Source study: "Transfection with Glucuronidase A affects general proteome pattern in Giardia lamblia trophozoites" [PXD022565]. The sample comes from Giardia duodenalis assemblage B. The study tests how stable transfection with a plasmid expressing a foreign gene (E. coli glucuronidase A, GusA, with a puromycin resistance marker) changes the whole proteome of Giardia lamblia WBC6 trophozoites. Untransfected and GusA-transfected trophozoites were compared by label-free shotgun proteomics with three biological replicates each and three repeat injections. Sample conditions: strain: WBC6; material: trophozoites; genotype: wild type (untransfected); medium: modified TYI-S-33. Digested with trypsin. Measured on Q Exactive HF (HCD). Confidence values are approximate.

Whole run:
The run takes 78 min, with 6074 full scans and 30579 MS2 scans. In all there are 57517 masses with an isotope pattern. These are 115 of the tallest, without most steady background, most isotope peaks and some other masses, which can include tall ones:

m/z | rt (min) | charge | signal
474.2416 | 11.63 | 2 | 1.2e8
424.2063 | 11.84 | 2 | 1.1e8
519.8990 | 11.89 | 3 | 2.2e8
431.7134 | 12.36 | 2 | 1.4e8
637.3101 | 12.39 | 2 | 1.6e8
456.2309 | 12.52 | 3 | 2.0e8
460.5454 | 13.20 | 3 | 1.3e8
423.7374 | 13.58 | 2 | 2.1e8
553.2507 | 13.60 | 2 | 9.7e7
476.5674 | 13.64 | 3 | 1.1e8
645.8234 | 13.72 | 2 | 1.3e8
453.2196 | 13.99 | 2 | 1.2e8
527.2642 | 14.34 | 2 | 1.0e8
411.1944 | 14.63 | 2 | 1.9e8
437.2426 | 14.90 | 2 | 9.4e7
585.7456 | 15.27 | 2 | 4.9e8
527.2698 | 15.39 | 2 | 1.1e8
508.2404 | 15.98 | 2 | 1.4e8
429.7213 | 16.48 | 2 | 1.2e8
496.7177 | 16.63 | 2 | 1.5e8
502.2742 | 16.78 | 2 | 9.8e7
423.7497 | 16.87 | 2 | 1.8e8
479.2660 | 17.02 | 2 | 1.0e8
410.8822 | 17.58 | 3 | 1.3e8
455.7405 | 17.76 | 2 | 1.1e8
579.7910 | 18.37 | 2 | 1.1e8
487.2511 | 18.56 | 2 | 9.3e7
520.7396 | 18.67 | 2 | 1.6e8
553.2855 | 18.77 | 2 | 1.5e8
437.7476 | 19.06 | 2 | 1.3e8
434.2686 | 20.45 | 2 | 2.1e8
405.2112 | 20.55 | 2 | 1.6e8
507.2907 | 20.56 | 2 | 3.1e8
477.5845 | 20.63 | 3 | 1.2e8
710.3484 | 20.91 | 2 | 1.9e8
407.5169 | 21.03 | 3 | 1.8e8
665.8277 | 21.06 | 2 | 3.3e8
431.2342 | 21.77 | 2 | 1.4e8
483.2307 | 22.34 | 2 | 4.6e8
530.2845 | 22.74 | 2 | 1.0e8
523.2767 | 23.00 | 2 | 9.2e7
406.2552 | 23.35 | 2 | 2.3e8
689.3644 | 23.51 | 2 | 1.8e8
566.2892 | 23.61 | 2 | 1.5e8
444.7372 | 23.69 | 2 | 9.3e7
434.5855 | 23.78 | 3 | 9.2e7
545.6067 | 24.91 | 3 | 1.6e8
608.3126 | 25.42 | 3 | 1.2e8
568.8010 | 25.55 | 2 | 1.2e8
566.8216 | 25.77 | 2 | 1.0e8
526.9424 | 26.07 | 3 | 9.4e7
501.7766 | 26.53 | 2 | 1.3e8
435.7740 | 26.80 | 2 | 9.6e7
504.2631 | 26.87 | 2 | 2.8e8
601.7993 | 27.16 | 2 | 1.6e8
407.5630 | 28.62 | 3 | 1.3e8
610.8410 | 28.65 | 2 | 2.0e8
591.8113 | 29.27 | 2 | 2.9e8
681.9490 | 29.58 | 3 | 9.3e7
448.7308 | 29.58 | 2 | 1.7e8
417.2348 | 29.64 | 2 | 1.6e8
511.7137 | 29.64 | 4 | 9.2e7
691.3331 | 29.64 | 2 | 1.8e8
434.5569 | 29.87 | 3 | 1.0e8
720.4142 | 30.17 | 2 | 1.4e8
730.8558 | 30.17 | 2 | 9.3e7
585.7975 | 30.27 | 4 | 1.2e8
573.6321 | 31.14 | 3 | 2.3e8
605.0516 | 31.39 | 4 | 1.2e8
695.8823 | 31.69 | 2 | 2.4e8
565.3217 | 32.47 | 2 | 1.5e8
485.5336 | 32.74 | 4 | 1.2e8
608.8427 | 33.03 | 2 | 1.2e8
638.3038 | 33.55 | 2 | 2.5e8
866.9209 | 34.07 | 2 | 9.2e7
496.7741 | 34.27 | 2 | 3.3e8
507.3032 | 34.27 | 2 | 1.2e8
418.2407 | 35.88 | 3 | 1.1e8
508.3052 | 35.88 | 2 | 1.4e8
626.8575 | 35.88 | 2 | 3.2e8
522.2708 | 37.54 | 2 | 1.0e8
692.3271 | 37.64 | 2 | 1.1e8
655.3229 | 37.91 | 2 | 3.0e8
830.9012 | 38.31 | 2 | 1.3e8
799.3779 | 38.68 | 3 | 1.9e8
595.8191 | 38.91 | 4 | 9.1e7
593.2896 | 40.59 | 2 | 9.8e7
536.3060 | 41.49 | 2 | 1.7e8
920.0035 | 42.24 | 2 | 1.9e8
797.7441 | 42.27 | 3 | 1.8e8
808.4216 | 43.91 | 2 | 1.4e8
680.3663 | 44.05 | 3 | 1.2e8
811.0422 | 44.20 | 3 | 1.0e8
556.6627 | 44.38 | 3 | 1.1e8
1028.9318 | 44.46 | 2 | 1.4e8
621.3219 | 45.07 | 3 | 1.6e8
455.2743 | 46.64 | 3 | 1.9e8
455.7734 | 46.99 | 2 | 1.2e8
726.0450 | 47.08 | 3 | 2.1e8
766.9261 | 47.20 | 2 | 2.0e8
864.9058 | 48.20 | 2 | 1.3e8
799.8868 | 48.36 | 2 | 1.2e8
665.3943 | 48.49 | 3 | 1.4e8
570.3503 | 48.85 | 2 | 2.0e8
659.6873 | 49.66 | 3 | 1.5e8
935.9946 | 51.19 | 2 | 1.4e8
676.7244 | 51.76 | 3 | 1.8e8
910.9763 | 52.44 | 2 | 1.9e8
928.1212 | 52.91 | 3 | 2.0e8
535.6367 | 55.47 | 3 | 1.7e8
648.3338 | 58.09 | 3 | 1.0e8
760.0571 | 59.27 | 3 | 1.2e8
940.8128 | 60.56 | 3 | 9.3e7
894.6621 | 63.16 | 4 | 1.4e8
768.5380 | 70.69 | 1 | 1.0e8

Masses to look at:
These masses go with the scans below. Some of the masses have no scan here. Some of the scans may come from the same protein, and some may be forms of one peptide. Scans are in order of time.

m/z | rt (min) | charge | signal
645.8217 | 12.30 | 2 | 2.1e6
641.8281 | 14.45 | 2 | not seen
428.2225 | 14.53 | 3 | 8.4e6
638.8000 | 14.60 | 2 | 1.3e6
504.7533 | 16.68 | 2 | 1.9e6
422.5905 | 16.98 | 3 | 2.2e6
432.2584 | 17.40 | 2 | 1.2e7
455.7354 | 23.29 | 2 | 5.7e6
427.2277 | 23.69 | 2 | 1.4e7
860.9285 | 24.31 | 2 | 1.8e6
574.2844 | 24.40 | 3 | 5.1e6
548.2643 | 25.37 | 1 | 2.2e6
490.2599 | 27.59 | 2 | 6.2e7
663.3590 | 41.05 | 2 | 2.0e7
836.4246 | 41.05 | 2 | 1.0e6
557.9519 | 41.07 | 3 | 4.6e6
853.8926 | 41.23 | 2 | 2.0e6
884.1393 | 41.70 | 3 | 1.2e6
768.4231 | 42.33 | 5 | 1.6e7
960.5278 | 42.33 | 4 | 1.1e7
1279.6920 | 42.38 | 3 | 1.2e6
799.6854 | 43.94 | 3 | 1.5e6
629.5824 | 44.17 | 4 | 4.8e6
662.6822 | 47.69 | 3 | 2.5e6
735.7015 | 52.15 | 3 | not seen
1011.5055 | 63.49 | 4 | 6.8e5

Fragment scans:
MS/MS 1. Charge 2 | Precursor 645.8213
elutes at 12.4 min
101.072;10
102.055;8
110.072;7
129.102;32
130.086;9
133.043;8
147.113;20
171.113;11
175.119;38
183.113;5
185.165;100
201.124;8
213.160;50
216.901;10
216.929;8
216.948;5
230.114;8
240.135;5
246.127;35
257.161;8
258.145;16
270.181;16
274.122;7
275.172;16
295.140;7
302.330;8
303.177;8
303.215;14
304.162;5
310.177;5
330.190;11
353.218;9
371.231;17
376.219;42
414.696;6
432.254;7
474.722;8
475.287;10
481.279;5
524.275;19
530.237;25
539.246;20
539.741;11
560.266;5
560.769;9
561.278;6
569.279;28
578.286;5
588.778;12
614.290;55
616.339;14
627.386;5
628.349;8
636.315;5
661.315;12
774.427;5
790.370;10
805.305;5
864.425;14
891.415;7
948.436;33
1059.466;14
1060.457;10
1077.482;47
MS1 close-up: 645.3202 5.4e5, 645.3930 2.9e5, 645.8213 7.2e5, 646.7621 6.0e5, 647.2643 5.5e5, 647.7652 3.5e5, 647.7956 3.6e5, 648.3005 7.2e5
Annotated peaks: y1 +R = 175.119; y2 +K = 303.215; y3 +E = 432.254; y6 +END = 790.370; y7 +T = 891.415; y8 +G = 948.436; y8++ = 474.722; y9 +E = 1077.482; y9++ = 539.246; y10++ +V = 588.778; b2 +LV = 213.160; y9-H2O = 1059.466; y9-NH3 = 1060.457; y9-H2O++ = 530.237; a2 = 185.165; prec-H2O++ = 636.315; EK-H2O internal = 240.135; EK internal = 258.145; immonium E = 102.055
Possible identities:
#1 LVEGTENDEKR isolated at M+1 (confidence 0.90)

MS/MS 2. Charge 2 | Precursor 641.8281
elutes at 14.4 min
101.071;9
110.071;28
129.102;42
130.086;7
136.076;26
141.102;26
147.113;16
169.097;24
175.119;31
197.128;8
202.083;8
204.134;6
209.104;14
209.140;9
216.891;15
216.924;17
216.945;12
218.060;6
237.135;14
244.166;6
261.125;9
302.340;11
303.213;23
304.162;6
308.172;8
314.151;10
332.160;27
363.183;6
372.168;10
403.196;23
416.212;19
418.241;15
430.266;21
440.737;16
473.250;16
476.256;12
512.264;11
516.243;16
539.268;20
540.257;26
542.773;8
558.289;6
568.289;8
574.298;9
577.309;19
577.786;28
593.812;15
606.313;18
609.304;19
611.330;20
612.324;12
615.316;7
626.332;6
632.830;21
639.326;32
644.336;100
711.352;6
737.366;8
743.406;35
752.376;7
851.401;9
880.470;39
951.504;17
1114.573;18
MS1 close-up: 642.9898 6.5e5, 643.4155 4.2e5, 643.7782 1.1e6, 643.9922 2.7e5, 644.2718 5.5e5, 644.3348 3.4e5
Annotated peaks: y1 +K = 147.113; y2 +R = 303.213; y3 +D = 418.241; y5 +PE = 644.336; y6 +V = 743.406; y7 +H = 880.470; y7++ = 440.737; y8 +A = 951.504; y8++ = 476.256; y9 +Y = 1114.573; y10++ +P = 606.313; b2 +AP = 169.097; b3 +Y = 332.160; b4 +A = 403.196; b5 +H = 540.257; b6 +V = 639.326; y1-H2O = 129.102; y1-NH3 = 130.086; y5-H2O = 626.332; b3-H2O = 314.151; a2 = 141.102; a3 = 304.162; a5 = 512.264; a6 = 611.330; prec-H2O++ = 632.830; VP internal = 197.128; AH internal = 209.104; HV-CO internal = 209.140; HV internal = 237.135; PY internal = 261.125; AHV internal = 308.172; YAH internal = 372.168; PYAHV internal = 568.289; immonium H = 110.071; immonium Y = 136.076
Possible identities:
#1 APYAHVPEDRK (confidence 0.99)

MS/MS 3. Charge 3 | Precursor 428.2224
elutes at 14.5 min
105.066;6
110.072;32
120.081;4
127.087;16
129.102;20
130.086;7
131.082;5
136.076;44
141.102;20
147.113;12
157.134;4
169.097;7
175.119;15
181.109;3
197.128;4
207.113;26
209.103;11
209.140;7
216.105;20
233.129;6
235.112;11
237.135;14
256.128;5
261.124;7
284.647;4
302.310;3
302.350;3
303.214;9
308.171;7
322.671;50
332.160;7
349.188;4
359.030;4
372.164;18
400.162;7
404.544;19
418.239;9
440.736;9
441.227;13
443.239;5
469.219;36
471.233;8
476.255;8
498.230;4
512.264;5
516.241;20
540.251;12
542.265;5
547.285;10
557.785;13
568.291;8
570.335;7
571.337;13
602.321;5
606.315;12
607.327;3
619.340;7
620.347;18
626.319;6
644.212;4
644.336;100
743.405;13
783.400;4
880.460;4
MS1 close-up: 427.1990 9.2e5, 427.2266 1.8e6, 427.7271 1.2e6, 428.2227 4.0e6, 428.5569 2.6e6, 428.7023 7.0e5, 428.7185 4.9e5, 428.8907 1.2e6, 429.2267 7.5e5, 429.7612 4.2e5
Same neutral mass as scan 2, at another charge and at about the same time. Recurring here: that scan's y2, y3, y5, y6, y7, y7++, y8++ and y10++.
Annotated peaks: y1 +K = 147.113; y2 +R = 303.214; y3 +D = 418.239; y4 +E = 547.285; y5 +P = 644.336; y5++ = 322.671; y6 +V = 743.405; y7 +H = 880.460; y7++ = 440.736; y8++ +A = 476.255; y9++ +Y = 557.785; y10++ +P = 606.315; y10+++ = 404.544; b2 +AP = 169.097; b3 +Y = 332.160; b5 +AH = 540.251; y1-H2O = 129.102; y1-NH3 = 130.086; y5-H2O = 626.319; a2 = 141.102; a5 = 512.264; AH-CO internal = 181.109; VP internal = 197.128; AH internal = 209.103; HV-CO internal = 209.140; PY-CO internal = 233.129; HV internal = 237.135; PY internal = 261.124; AHV internal = 308.171; YAH internal = 372.164; PYAH internal = 469.219; YAHV internal = 471.233; PEDR internal = 498.230; PYAHV internal = 568.291; immonium H = 110.072; immonium Y = 136.076
Possible identities:
#1 APYAHVPEDRK (confidence 0.99)

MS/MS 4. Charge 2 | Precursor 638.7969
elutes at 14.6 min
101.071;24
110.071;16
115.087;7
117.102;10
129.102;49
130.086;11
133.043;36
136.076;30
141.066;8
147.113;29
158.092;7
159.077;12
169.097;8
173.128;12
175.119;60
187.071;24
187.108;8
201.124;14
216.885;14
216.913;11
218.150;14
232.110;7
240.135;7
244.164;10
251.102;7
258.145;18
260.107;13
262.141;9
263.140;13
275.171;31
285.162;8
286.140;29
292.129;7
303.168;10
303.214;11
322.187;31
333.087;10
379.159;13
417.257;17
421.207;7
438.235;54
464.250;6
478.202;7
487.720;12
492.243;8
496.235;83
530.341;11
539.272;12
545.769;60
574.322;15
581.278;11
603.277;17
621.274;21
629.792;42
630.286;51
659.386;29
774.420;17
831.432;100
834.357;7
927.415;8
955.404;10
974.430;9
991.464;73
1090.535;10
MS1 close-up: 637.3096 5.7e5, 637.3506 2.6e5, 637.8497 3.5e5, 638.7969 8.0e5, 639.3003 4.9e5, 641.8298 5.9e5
Annotated peaks: y1 +R = 175.119; y2 +K = 303.214; y3 +N = 417.257; y4 +I = 530.341; y5 +E = 659.386; y7 +GD = 831.432; y8 +C(cam) = 991.464; y8++ = 496.235; y9 +V = 1090.535; y9++ = 545.769; y10++ +D = 603.277; b2 +AD = 187.071; b3 +V = 286.140; y1-NH3 = 158.092; y8-NH3 = 974.430; y8-NH3++ = 487.720; a2 = 159.077; a3 = 258.145; prec-H2O++ = 629.792; prec-NH3++ = 630.286; VC(cam)-CO internal = 232.110; VC(cam) internal = 260.107; C(cam)GD internal = 333.087; immonium C(cam) = 133.043
Possible identities:
#1 ADVC(cam)GDEINKR (confidence 0.90)

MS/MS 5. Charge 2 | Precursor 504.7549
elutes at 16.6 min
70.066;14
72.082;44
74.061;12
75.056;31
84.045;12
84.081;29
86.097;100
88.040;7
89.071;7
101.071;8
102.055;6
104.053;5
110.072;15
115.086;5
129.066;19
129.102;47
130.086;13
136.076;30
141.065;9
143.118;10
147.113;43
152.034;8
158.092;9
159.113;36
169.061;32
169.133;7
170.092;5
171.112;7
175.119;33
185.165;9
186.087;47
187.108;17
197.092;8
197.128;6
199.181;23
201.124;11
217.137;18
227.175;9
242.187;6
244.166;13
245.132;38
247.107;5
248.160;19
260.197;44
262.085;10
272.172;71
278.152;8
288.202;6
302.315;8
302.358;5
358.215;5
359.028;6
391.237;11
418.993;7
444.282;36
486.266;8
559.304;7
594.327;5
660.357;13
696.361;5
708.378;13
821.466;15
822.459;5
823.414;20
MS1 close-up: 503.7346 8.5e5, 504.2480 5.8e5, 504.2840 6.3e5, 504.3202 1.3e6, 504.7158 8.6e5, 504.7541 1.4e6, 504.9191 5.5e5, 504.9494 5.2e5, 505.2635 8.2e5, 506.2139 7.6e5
Annotated peaks: y1 +K = 147.113; y2 +T = 248.160; y4 +PV = 444.282; y5 +D = 559.304; y6 +T = 660.357; y7 +Y = 823.414; b2 +GQ = 186.087; y1-H2O = 129.102; y1-NH3 = 130.086; b2-NH3 = 169.061; a2 = 158.092; immonium P = 70.066; immonium V = 72.082; immonium T = 74.061; immonium Q-NH3 = 84.045; immonium K-NH3 = 84.081; immonium D = 88.040; immonium Q = 101.071; immonium Y = 136.076
Possible identities:
#1 GQYTDPVTK (confidence 0.99)

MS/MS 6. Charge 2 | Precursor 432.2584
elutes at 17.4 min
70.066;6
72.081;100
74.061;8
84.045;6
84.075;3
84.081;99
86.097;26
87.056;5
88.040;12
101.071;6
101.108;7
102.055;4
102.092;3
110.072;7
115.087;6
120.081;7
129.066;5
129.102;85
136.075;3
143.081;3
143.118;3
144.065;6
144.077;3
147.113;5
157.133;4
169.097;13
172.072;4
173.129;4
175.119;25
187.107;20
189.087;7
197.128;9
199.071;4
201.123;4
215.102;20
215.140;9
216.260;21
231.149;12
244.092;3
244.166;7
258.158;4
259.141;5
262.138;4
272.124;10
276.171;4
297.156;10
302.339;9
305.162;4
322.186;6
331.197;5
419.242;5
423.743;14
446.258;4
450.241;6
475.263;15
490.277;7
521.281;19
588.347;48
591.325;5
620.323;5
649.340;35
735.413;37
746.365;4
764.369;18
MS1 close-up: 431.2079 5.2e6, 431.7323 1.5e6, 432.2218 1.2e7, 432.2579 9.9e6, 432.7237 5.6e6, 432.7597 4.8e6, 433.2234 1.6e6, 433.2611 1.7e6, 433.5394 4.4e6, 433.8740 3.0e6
Annotated peaks: y1 +R = 175.119; y4 +SNV = 475.263; y5 +L = 588.347; y6 +F = 735.413; b2 +KF = 276.171; b2-H2O = 258.158; b2-NH3 = 259.141; a1 = 101.108; prec-NH3++ = 423.743; immonium V = 72.081; immonium K-NH3 = 84.081; immonium L/I = 86.097; immonium N = 87.056; immonium F = 120.081
Possible identities:
#1 KFLSNVR (confidence 0.95)
Looks chimeric with: VDGAAQFR/2 at m/z 432.22, with b2 = 215.102; b3 = 272.124; y2 = 322.186; y4 = 521.281; y6 = 649.340; y7 = 764.369

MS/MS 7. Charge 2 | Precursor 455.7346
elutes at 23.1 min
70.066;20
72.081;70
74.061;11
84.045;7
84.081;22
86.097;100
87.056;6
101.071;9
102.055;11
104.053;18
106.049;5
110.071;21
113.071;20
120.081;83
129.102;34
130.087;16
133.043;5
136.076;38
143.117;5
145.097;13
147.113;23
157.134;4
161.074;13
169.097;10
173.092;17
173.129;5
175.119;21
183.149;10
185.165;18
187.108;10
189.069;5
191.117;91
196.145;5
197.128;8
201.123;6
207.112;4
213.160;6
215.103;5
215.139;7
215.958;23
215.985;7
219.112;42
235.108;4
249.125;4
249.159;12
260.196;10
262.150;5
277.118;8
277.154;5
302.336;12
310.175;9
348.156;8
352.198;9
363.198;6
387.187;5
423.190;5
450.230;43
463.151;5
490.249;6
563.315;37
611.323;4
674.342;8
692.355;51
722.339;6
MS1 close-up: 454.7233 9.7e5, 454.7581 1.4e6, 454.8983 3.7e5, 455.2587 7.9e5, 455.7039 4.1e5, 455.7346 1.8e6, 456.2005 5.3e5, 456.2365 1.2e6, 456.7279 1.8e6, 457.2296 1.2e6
Annotated peaks: y1 +R = 175.119; y2 +S = 262.150; y3 +T = 363.198; y4 +S = 450.230; y5 +I = 563.315; y6 +E = 692.355; b2 +AF = 219.112; b3 +E = 348.156; y6-H2O = 674.342; a2 = 191.117; IS-CO internal = 173.129; IS internal = 201.123; FE-CO internal = 249.125; FE internal = 277.118; immonium T = 74.061; immonium E-H2O = 84.045; immonium L/I = 86.097; immonium E = 102.055; immonium F = 120.081
Possible identities:
#1 AFEISTSR (confidence 0.99)

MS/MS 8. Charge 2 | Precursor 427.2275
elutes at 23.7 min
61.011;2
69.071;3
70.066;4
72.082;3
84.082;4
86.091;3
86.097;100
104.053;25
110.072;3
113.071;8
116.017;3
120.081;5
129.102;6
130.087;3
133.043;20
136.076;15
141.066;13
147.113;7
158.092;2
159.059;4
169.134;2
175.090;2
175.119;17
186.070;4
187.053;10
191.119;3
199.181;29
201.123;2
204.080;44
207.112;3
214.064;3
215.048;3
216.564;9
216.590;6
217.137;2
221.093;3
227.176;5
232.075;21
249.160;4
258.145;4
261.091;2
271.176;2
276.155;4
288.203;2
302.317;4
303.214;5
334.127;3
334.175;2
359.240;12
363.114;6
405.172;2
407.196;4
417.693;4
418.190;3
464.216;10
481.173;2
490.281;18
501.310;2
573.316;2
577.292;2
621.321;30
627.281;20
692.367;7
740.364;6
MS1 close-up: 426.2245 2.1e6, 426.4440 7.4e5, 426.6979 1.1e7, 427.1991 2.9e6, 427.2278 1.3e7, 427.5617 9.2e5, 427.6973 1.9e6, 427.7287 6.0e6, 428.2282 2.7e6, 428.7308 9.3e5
Annotated peaks: y1 +K = 147.113; y2 +E = 276.155; y3 +M = 407.196; y4 +G = 464.216; y5 +Y = 627.281; y6 +L = 740.364; b2 +IL = 227.176; y1-H2O = 129.102; y1-NH3 = 130.087; y2-H2O = 258.145; a2 = 199.181; YG internal = 221.093; ME internal = 261.091; LYG internal = 334.175; YGME internal = 481.173; immonium K-NH3 = 84.082; immonium L/I = 86.097; immonium M = 104.053; immonium Y = 136.076
Possible identities:
#1 ILYGMEK (confidence 0.99)
Looks chimeric with: C(cam)AMMAIR/2 at m/z 426.70, with y1 = 175.119; b2 = 232.075; y2 = 288.203; y3 = 359.240; b3 = 363.114; y4 = 490.281; y5 = 621.321

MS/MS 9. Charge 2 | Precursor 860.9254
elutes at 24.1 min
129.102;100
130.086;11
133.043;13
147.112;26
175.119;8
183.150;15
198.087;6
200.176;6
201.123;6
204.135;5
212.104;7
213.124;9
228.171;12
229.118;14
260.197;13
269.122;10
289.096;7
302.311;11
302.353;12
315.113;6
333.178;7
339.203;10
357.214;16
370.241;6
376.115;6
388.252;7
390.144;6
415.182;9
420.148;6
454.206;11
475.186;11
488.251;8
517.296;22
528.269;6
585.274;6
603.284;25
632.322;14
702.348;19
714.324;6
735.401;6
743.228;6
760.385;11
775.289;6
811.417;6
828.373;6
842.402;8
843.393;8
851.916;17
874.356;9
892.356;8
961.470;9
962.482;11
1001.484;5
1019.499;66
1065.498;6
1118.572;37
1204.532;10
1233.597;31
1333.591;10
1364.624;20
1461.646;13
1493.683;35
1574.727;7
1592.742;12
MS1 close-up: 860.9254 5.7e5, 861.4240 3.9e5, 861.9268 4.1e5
Annotated peaks: y1 +K = 147.112; y2 +L = 260.197; y3 +Q = 388.252; y4 +E = 517.296; y5 +D = 632.322; y6 +Q = 760.385; y8 +TT = 962.482; y9 +G = 1019.499; y10 +V = 1118.572; y11 +D = 1233.597; y12 +M = 1364.624; y13 +E = 1493.683; y14 +V = 1592.742; b2 +KV = 228.171; b3 +E = 357.214; b4 +M = 488.251; b5 +D = 603.284; b6 +V = 702.348; b9 +GTT = 961.470; b11 +QD = 1204.532; b12 +E = 1333.591; b13 +Q = 1461.646; b14 +L = 1574.727; y1-H2O = 129.102; y1-NH3 = 130.086; y3-H2O = 370.241; y9-H2O = 1001.484; b3-H2O = 339.203; b5-H2O = 585.274; b8-H2O = 842.402; b8-NH3 = 843.393; a2 = 200.176; prec-H2O++ = 851.916; VE-CO internal = 201.123; VE internal = 229.118; EMD internal = 376.115; VEMD internal = 475.186
Possible identities:
#1 KVEMDVGTTQDEQLK (confidence 0.99)

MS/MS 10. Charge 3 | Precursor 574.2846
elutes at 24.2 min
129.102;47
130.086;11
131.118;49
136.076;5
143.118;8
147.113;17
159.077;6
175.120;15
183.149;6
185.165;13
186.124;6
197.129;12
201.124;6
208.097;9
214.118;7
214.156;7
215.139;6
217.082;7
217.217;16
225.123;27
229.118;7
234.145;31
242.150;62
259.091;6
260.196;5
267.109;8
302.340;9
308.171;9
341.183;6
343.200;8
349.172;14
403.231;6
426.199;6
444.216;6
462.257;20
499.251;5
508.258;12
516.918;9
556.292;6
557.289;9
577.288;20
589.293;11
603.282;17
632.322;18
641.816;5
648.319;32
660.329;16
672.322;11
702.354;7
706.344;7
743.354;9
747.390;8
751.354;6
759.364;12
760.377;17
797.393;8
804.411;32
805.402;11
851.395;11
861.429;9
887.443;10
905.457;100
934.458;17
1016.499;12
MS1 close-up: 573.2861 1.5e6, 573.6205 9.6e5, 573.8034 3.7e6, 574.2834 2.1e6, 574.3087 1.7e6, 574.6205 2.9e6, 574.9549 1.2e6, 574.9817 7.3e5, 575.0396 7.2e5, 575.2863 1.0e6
Same neutral mass as scan 9, in a different charge state and at about the same time. Shared peaks include that scan's b5, b6, y1, y2, y5 and y6.
Annotated peaks: y1 +K = 147.113; y2 +L = 260.196; y5 +DEQ = 632.322; y6 +Q = 760.377; y7 +T = 861.429; b5 = 603.282; b6 +V = 702.354; b7 +G = 759.364; y1-H2O = 129.102; y1-NH3 = 130.086; y6-NH3 = 743.354
Possible identities:
#1 KVEMDVGTTQDEQLK (confidence 0.90)
Looks chimeric with: LQTGVADLDSK/2 at m/z 573.81, with y2 = 234.145; b2 = 242.150; y3 = 349.172; y4 = 462.257; y6 = 648.319; y7 = 747.390; y8 = 804.411; y9 = 905.457

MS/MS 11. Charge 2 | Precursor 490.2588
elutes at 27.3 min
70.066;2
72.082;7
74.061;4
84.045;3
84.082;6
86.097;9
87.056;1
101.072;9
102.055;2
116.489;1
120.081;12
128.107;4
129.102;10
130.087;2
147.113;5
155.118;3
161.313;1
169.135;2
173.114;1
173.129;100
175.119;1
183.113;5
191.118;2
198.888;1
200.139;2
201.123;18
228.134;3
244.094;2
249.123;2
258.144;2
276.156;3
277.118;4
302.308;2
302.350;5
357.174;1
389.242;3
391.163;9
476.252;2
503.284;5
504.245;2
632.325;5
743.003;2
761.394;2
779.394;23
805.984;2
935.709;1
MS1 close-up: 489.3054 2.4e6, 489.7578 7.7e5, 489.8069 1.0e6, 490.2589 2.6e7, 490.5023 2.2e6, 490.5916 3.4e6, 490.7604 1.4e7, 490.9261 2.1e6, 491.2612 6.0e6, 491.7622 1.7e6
Annotated peaks: y1 +K = 147.113; y2 +E = 276.156; y3 +L = 389.242; y4 +N = 503.284; y5 +E = 632.325; y6 +F = 779.394; b2 +TV = 201.123; y1-H2O = 129.102; y1-NH3 = 130.087; y2-H2O = 258.144; b2-H2O = 183.113; a1 = 74.061; a2 = 173.129; NL-CO internal = 200.139; NL internal = 228.134; EN internal = 244.094; FE-CO internal = 249.123; FE internal = 277.118; FEN internal = 391.163; FENL internal = 504.245; immonium V = 72.082; immonium E-H2O = 84.045; immonium K-NH3 = 84.082; immonium L/I = 86.097; immonium N = 87.056; immonium E = 102.055; immonium F = 120.081
Possible identities:
#1 TVFENLEK (confidence 0.99)

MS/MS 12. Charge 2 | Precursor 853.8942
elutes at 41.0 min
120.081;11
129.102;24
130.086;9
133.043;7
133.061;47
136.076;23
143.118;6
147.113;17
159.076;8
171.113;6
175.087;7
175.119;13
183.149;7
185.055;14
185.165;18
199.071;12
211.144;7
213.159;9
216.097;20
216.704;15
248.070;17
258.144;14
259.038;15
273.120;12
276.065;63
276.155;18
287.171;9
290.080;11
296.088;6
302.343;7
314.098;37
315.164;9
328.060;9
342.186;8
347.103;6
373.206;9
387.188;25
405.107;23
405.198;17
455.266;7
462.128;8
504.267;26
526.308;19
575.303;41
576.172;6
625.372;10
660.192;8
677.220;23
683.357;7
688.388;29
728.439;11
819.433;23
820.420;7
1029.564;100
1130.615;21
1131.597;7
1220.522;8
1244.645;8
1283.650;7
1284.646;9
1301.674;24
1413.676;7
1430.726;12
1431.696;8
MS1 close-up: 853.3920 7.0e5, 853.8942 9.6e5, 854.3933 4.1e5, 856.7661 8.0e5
Annotated peaks: y1 +K = 147.113; y2 +E = 276.155; y3 +E = 405.198; y4 +V = 504.267; y5 +A = 575.303; y6 +L = 688.388; y7 +M = 819.433; y9 +PL = 1029.564; y10 +T = 1130.615; y11 +N = 1244.645; y12 +G = 1301.674; y13 +E = 1430.726; b2 +DC(cam) = 276.065; b3 +E = 405.107; b4 +G = 462.128; b5 +N = 576.172; b6 +T = 677.220; y1-H2O = 129.102; y1-NH3 = 130.086; y2-H2O = 258.144; y3-H2O = 387.188; y12-NH3 = 1284.646; b6-NH3 = 660.192; a2 = 248.070; AV-CO internal = 143.118; AV internal = 171.113; PL-CO internal = 183.149; PL internal = 211.144; NT internal = 216.097; GNT internal = 273.120; C(cam)E internal = 290.080; PLM internal = 342.186; C(cam)EG internal = 347.103; PLML internal = 455.266; PLMLA internal = 526.308; PLMLAV internal = 625.372; immonium C(cam) = 133.043
Possible identities:
#1 DC(cam)EGNTPLMLAVEEK isolated at M+1 (confidence 0.99)

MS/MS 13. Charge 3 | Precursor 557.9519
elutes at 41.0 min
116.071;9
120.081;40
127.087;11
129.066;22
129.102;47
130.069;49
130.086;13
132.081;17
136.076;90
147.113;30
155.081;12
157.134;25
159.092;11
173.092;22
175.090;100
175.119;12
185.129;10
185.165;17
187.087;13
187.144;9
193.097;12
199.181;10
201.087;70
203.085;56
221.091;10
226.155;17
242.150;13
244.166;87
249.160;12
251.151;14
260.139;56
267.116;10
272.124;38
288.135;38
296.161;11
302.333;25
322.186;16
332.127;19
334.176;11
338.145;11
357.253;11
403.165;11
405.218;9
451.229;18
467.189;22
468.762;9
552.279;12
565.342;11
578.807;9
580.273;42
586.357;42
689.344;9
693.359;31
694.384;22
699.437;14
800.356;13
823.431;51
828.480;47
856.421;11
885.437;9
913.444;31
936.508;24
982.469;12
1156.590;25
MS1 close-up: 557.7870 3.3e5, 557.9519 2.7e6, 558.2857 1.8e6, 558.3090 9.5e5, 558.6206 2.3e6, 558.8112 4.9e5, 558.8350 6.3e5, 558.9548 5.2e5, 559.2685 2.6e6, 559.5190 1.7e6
Annotated peaks: y1 +K = 147.113; y2 +P = 244.166; y3 +I = 357.253; y5 +AH = 565.342; y6 +E = 694.384; y7 +E = 823.431; y8 +I = 936.508; y8++ = 468.762; y10 +GY = 1156.590; y10++ = 578.807; b2 +MA = 203.085; b3 +E = 332.127; b4 +A = 403.165; y1-H2O = 129.102; y1-NH3 = 130.086; y2-H2O = 226.155; a2 = 175.090; prec-NH3+++ = 552.279; ALG internal = 242.150; AEA internal = 272.124; AHI internal = 322.186; LGY internal = 334.176; EAH internal = 338.145; EAHI internal = 451.229; EEAH internal = 467.189; immonium Y = 136.076
Possible identities:
#1 MAEALGYIEEAHIPK (confidence 0.99)

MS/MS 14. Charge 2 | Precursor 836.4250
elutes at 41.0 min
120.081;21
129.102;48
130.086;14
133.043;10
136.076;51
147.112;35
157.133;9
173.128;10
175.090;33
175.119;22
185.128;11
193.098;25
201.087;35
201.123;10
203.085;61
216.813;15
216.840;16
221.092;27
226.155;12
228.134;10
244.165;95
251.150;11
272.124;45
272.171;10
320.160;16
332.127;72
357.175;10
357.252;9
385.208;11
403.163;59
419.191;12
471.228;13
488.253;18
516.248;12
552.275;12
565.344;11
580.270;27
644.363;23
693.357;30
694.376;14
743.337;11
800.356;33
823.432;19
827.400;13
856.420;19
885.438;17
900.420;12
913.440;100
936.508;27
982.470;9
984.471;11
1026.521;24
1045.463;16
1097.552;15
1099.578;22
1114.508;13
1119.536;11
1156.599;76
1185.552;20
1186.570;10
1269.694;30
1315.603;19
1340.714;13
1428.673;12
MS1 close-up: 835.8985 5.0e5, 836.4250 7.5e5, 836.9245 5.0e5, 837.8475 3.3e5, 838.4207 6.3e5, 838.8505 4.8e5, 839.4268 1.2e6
The same neutral mass as scan 13, at another charge and at about the same time. Shared peaks include that scan's b4, y1, y2, y3, y5, y7, y8 and y10.
Annotated peaks: y1 +K = 147.112; y2 +P = 244.165; y3 +I = 357.252; y5 +AH = 565.344; y7 +EE = 823.432; y8 +I = 936.508; y9 +Y = 1099.578; y10 +G = 1156.599; y11 +L = 1269.694; y12 +A = 1340.714; b2 +MA = 203.085; b3 +E = 332.127; b4 +A = 403.163; b5 +L = 516.248; b12 = 1315.603; b13 +I = 1428.673; y1-H2O = 129.102; y1-NH3 = 130.086; y2-H2O = 226.155; a2 = 175.090; a5 = 488.253; AL-CO internal = 157.133; AL internal = 185.128; GY-CO internal = 193.098; AE internal = 201.087; GY internal = 221.092; HI internal = 251.150; AEA internal = 272.124; AEAL internal = 385.208; immonium Y = 136.076
Possible identities:
#1 MAEALGYIEEAHIPK (confidence 0.99)

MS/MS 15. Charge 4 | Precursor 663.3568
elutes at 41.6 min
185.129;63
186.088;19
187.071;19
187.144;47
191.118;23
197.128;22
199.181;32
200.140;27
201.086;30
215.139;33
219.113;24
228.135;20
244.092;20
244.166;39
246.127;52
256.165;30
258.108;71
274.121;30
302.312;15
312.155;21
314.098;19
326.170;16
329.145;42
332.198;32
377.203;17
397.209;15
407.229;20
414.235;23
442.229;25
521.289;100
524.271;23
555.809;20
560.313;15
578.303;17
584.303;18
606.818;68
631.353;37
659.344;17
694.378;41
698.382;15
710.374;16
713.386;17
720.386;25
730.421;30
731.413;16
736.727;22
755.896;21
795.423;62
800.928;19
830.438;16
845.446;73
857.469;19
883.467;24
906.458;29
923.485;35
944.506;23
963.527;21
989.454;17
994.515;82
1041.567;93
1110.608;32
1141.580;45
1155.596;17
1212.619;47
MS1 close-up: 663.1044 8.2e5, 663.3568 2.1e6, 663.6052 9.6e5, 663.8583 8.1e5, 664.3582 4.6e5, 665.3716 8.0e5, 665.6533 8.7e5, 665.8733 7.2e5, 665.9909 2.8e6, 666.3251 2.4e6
Annotated peaks: y4 = 560.313; y5 +A = 631.353; y6 +V = 730.421; y7 +D = 845.446; y8 +V = 944.506; y9 +P = 1041.567; y9++ = 521.289; y10 +N = 1155.596; y10++ = 578.303; y11 +G = 1212.619; y11++ = 606.818; y13++ +NI = 720.386; y14++ +A = 755.896; y21+++ = 736.727; b3 +AGE = 258.108; b4 +A = 329.145; b5 +L = 442.229; b7 +AA = 584.303; y6-NH3 = 713.386; b15-H2O++ = 710.374; a5 = 414.235; ALA internal = 256.165; PVD internal = 312.155
Possible identities:
#1 AGEALAALKNEAANIGNPVDVAQKER isolated at M+1 (confidence 0.98)

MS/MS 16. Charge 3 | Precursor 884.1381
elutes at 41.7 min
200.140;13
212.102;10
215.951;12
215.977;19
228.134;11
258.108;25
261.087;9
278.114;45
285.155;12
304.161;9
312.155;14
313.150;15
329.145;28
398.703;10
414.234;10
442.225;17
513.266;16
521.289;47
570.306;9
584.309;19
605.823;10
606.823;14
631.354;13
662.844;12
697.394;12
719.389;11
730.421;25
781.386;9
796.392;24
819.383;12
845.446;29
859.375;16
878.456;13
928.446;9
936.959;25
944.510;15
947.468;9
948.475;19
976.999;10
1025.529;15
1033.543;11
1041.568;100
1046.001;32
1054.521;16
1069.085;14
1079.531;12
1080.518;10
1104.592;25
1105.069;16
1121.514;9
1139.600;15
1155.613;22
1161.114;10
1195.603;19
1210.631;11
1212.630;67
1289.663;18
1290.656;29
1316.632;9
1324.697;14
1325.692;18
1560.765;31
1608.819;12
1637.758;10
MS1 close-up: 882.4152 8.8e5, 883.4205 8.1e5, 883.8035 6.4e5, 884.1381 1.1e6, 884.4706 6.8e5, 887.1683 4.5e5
Annotated peaks: y2 +ER = 304.161; y5 +AQK = 631.354; y6 +V = 730.421; y7 +D = 845.446; y8 +V = 944.510; y9 +P = 1041.568; y9++ = 521.289; y10 +N = 1155.613; y11 +G = 1212.630; y11++ = 606.823; y12 +I = 1325.692; y18++ = 976.999; y19++ +L = 1033.543; y20++ +A = 1069.085; y21++ +A = 1104.592; y22++ +L = 1161.114; y25++ +GEA = 1289.663; b3 +AGE = 258.108; b4 +A = 329.145; b5 +L = 442.225; b6 +A = 513.266; b7 +A = 584.309; b8 +L = 697.394; b12 = 1139.600; b12++ = 570.306; b13 +A = 1210.631; b13++ = 605.823; b14 +N = 1324.697; b14++ = 662.844; b15++ +I = 719.389; b17 +GN = 1608.819; y11-NH3 = 1195.603; b17-NH3++ = 796.392; a5 = 414.234; NI-CO internal = 200.140; NP internal = 212.102; NI internal = 228.134; NIG internal = 285.155; PVD internal = 312.155
Possible identities:
#1 AGEALAALKNEAANIGNPVDVAQKER isolated at M+1 (confidence 0.99)

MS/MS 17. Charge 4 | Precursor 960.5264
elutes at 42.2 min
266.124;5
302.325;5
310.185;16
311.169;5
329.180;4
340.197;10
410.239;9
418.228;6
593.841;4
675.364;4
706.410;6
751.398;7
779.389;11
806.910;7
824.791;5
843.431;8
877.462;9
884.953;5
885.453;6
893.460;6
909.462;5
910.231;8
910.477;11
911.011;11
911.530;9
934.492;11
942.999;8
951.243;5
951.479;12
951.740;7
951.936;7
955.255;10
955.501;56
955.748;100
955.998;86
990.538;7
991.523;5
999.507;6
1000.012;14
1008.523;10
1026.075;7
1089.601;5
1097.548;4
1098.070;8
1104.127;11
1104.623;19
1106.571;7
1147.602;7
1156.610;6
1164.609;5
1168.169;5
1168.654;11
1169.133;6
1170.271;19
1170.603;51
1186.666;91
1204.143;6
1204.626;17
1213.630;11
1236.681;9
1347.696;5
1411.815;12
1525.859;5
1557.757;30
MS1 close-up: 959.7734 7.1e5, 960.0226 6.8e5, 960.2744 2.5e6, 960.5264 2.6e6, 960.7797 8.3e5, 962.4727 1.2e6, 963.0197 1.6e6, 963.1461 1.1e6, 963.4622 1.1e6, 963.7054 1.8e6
Annotated peaks: y4 = 418.228; y7 +GSI = 675.364; y9 +TT = 877.462; y10 +I = 990.538; y11 +V = 1089.601; y12 +P = 1186.666; y12++ = 593.841; y14 +PK = 1411.815; y14++ = 706.410; y15 +N = 1525.859; y18++ +PVV = 911.011; y20++ +VM = 1026.075; y22++ +GV = 1104.127; y23++ +Q = 1168.169; y24+++ +H = 824.791; b11 = 1236.681; b13++ +QH = 751.398; b16++ +QGV = 893.460; b17++ +V = 942.999; b18++ +M = 1008.523; b20++ +PV = 1106.571; y3-H2O = 329.180; y12-H2O = 1168.654; b3-H2O = 310.185; b3-NH3 = 311.169; b7-NH3 = 779.389; b12-NH3 = 1347.696; b14-NH3++ = 806.910; b16-NH3++ = 884.953; b17-NH3++ = 934.492; b18-H2O++ = 999.507; b18-NH3++ = 1000.012; b20-NH3++ = 1098.070; b21-NH3++ = 1147.602; b22-H2O++ = 1204.143; b22-NH3++ = 1204.626; prec-H2O++++ = 955.255; prec-NH3++++ = 955.501; QH internal = 266.124; NPK internal = 340.197; PVVN internal = 410.239; b16-NH3++ 13C = 885.453; prec-NH3++++ 13C = 955.748; prec-NH3++++ 13C2 = 955.998; y22++ 13C = 1104.623
Possible identities:
#1 QAKPEEIQQAIQHQGVVMPVVNPKPVITTGSIAEAK isolated at M+3 (confidence 0.90)

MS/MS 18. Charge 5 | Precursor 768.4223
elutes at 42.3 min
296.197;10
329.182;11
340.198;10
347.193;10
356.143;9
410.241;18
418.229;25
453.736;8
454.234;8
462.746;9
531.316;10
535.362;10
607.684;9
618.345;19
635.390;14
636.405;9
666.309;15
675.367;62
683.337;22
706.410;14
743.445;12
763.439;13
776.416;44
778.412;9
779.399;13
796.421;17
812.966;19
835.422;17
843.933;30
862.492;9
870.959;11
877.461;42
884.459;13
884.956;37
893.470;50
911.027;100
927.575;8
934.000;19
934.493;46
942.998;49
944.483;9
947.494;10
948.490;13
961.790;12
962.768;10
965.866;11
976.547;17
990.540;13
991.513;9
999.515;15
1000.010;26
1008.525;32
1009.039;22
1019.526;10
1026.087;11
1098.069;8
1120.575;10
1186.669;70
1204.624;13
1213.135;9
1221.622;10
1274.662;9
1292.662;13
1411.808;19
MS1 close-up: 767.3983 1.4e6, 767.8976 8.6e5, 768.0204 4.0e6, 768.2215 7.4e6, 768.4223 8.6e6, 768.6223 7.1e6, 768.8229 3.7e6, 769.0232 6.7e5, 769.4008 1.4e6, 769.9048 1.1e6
Annotated peaks: y3 +EAK = 347.193; y4 +A = 418.229; y5 +I = 531.316; y6 +S = 618.345; y7 +G = 675.367; y8 +T = 776.416; y9 +T = 877.461; y10 +I = 990.540; y12 +PV = 1186.669; y14 +PK = 1411.808; y14++ = 706.410; y15++ +N = 763.439; y16++ +V = 812.966; y17++ +V = 862.492; y18++ +P = 911.027; y18+++ = 607.684; y19++ +M = 976.547; y20++ +V = 1026.087; b6 = 683.337; b7 +I = 796.421; b8++ +Q = 462.746; b15++ = 843.933; b16++ +V = 893.470; b17++ +V = 942.998; b18++ +M = 1008.525; b22++ = 1213.135; y3-H2O = 329.182; b6-NH3 = 666.309; b7-H2O = 778.412; b7-NH3 = 779.399; b8-H2O++ = 453.736; b8-NH3++ = 454.234; b15-NH3++ = 835.422; b16-H2O++ = 884.459; b16-NH3++ = 884.956; b17-H2O++ = 934.000; b17-NH3++ = 934.493; b18-H2O++ = 999.515; b18-NH3++ = 1000.010; b20-NH3++ = 1098.069; b22-NH3++ = 1204.624; PVV internal = 296.197; NPK internal = 340.198; PEE internal = 356.143; PVVN internal = 410.241; PKPVI internal = 535.362; PVVNPK internal = 635.390; PKPVIT internal = 636.405
Possible identities:
#1 QAKPEEIQQAIQHQGVVMPVVNPKPVITTGSIAEAK isolated at M+2 (confidence 0.99)

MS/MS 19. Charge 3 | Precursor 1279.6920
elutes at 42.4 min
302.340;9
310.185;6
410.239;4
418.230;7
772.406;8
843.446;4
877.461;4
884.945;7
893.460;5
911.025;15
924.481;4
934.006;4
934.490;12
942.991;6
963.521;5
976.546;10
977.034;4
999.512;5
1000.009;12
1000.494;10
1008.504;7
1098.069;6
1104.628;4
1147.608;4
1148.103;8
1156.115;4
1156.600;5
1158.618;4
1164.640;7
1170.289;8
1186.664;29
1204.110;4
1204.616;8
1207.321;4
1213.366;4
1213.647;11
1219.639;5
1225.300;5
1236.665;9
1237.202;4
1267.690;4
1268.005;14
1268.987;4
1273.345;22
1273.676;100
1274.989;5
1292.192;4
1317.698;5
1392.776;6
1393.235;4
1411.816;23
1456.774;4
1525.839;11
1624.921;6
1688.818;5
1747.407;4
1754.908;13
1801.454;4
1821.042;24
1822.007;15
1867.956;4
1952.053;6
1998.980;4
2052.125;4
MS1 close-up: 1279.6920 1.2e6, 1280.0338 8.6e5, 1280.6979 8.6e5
Annotated peaks: y4 = 418.230; y9 = 877.461; y12 +PVI = 1186.664; y14 +PK = 1411.816; y15 +N = 1525.839; y16 +V = 1624.921; y18 +PV = 1821.042; y18++ = 911.025; y19 +M = 1952.053; y19++ = 976.546; y27++ = 1392.776; y33+++ = 1170.289; b8 = 924.481; b11 +QAI = 1236.665; b16++ = 893.460; b17++ +V = 942.991; b18++ +M = 1008.504; b21++ +PVV = 1156.115; y25-NH3++ = 1292.192; b3-H2O = 310.185; b11-NH3 = 1219.639; b16-NH3++ = 884.945; b17-NH3 = 1867.956; b17-H2O++ = 934.006; b17-NH3++ = 934.490; b18-NH3 = 1998.980; b18-H2O++ = 999.512; b18-NH3++ = 1000.009; b20-NH3++ = 1098.069; b21-NH3++ = 1147.608; b22-H2O++ = 1204.110; b22-NH3++ = 1204.616; b34-NH3++ = 1801.454; prec-H2O+++ = 1273.345; prec-NH3+++ = 1273.676; PVVN internal = 410.239; b21-NH3++ 13C = 1148.103
Possible identities:
#1 QAKPEEIQQAIQHQGVVMPVVNPKPVITTGSIAEAK isolated at M+1 (confidence 0.90)

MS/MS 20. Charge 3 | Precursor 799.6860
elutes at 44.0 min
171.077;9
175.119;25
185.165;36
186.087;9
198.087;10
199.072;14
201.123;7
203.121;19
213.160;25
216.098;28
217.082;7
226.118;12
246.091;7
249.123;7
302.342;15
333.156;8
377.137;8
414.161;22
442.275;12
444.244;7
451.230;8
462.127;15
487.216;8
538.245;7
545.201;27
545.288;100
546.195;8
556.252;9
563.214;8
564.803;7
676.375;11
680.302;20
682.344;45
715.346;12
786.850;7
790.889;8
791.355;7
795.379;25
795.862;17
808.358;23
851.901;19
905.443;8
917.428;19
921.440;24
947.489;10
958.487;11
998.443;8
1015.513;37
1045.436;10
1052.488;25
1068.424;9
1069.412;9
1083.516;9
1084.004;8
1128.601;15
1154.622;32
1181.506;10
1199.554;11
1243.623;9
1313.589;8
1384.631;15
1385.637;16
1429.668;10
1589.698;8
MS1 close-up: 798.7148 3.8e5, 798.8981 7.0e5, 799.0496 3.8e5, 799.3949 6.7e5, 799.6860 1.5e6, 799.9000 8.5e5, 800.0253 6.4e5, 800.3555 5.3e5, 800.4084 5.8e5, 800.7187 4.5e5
Annotated peaks: y1 +R = 175.119; y4 +PC(cam)I = 545.288; y5 +H = 682.344; y7 +YL = 958.487; y8 +G = 1015.513; y9 +L = 1128.601; y9++ = 564.803; y10 +D = 1243.623; y12 +GE = 1429.668; y12++ = 715.346; y13 +C(cam) = 1589.698; y14++ +I = 851.901; y15++ +M = 917.428; b2 +ES = 217.082; b5 +TNM = 563.214; y13-NH3++ = 786.850; b2-H2O = 199.072; b4-H2O = 414.161; b5-H2O = 545.201; b5-NH3 = 546.195; TN-H2O internal = 198.087; TN internal = 216.098; NM internal = 246.091; C(cam)GED internal = 462.127
Possible identities:
#1 ESTNMMIC(cam)GEDLGYLHPC(cam)IR isolated at M+1 (confidence 0.99)

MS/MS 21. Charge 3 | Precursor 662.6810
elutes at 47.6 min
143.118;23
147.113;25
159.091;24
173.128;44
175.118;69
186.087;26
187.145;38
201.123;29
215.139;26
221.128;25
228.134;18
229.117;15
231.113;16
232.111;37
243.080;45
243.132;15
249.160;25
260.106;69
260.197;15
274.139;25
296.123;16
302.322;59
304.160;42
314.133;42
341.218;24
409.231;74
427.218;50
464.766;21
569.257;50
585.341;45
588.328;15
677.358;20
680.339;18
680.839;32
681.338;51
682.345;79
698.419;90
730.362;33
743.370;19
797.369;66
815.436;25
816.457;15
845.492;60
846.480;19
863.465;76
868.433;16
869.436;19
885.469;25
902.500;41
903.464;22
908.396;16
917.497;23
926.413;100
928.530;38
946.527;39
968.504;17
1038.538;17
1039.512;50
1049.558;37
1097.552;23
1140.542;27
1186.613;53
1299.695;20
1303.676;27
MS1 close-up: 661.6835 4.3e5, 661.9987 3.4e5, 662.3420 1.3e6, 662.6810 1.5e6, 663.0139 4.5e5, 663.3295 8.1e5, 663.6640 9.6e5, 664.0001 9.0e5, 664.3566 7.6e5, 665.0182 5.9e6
Annotated peaks: no ion series assigned
Possible identities: unknown
Seems to contain ions of: VRDTILFTLEDLC(cam)PHR/3 at m/z 662.35, with y1 = 175.118; y3 = 409.231; y4 = 569.257; y5 = 682.345; b6 = 698.419; y6 = 797.369; b7 = 845.492; y7 = 926.413; y9 = 1140.542

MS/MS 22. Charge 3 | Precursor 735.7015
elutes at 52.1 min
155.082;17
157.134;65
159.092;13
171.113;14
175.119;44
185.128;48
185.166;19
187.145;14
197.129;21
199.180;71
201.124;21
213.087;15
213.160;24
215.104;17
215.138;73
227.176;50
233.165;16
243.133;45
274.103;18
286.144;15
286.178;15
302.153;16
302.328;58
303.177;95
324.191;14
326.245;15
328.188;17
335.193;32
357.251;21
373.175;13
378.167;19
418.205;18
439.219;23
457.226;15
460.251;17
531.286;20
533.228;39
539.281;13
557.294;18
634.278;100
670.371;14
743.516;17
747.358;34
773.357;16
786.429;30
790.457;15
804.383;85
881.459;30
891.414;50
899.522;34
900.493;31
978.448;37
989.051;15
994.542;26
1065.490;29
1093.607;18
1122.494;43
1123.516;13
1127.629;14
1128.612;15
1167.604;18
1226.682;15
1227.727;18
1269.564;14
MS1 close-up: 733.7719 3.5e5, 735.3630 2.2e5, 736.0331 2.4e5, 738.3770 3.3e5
Annotated peaks: no ion series assigned
Possible identities: no confident match

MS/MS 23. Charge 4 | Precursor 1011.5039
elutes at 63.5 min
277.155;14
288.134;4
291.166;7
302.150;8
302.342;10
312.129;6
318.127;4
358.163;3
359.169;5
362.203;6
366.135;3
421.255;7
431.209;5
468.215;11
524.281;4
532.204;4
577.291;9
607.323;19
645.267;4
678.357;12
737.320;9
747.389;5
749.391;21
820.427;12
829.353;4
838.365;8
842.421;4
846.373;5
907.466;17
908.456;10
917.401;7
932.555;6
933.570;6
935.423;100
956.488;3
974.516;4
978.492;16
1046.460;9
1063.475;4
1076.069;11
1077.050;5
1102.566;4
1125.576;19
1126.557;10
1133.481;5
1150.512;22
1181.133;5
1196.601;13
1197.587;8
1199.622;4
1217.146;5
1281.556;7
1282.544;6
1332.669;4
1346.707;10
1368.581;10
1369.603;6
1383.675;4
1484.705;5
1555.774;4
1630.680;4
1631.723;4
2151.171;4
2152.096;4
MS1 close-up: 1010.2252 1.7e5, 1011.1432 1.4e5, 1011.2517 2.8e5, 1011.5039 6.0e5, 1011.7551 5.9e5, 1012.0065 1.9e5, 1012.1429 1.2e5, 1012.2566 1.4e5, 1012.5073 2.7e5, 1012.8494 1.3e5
Annotated peaks: y3 +GSK = 291.166; y4 +A = 362.203; y6 +SQ = 577.291; y7 +C(cam) = 737.320; y8 +T = 838.365; y9 +P = 935.423; y9++ = 468.215; y10 +Q = 1063.475; y11 +S = 1150.512; y12 +M = 1281.556; y13 +S = 1368.581; b2 +YL = 277.155; b6 = 747.389; b8 +LN = 974.516; b9 +Q = 1102.566; b18++ = 1076.069; b20++ +PL = 1181.133; y9-H2O = 917.401; y10-NH3 = 1046.460; y11-NH3 = 1133.481; b10-NH3++ = 607.323; LED internal = 358.163; PLANQ internal = 524.281; PTC(cam)SQA internal = 645.267
Possible identities:
#1 YLLEDLLNQKLEHLLEADPLANQSMSQPTC(cam)SQAGSK isolated at M+1 (confidence 0.85)
#2 other (confidence 0.15)

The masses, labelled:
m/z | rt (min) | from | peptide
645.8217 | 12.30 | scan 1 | LVEGTENDEKR isolated at M+1
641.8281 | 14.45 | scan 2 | APYAHVPEDRK
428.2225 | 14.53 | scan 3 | APYAHVPEDRK
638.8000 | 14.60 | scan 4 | ADVC(cam)GDEINKR
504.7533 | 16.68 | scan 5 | GQYTDPVTK
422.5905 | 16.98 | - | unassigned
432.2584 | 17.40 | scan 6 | KFLSNVR
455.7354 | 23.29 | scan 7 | AFEISTSR
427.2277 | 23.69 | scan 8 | ILYGMEK
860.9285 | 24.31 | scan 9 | KVEMDVGTTQDEQLK
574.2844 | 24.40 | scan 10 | KVEMDVGTTQDEQLK
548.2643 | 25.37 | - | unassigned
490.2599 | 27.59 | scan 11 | TVFENLEK
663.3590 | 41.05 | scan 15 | AGEALAALKNEAANIGNPVDVAQKER isolated at M+1
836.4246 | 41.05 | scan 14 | MAEALGYIEEAHIPK
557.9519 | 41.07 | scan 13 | MAEALGYIEEAHIPK
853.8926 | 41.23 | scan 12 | DC(cam)EGNTPLMLAVEEK isolated at M+1
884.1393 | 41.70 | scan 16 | AGEALAALKNEAANIGNPVDVAQKER isolated at M+1
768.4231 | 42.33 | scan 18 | QAKPEEIQQAIQHQGVVMPVVNPKPVITTGSIAEAK isolated at M+2
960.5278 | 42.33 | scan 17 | QAKPEEIQQAIQHQGVVMPVVNPKPVITTGSIAEAK isolated at M+3
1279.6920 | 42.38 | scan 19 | QAKPEEIQQAIQHQGVVMPVVNPKPVITTGSIAEAK isolated at M+1
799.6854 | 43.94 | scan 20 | ESTNMMIC(cam)GEDLGYLHPC(cam)IR isolated at M+1
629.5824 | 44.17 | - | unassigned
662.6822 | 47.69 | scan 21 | unassigned
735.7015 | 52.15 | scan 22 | unassigned
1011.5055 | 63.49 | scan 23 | YLLEDLLNQKLEHLLEADPLANQSMSQPTC(cam)SQAGSK isolated at M+1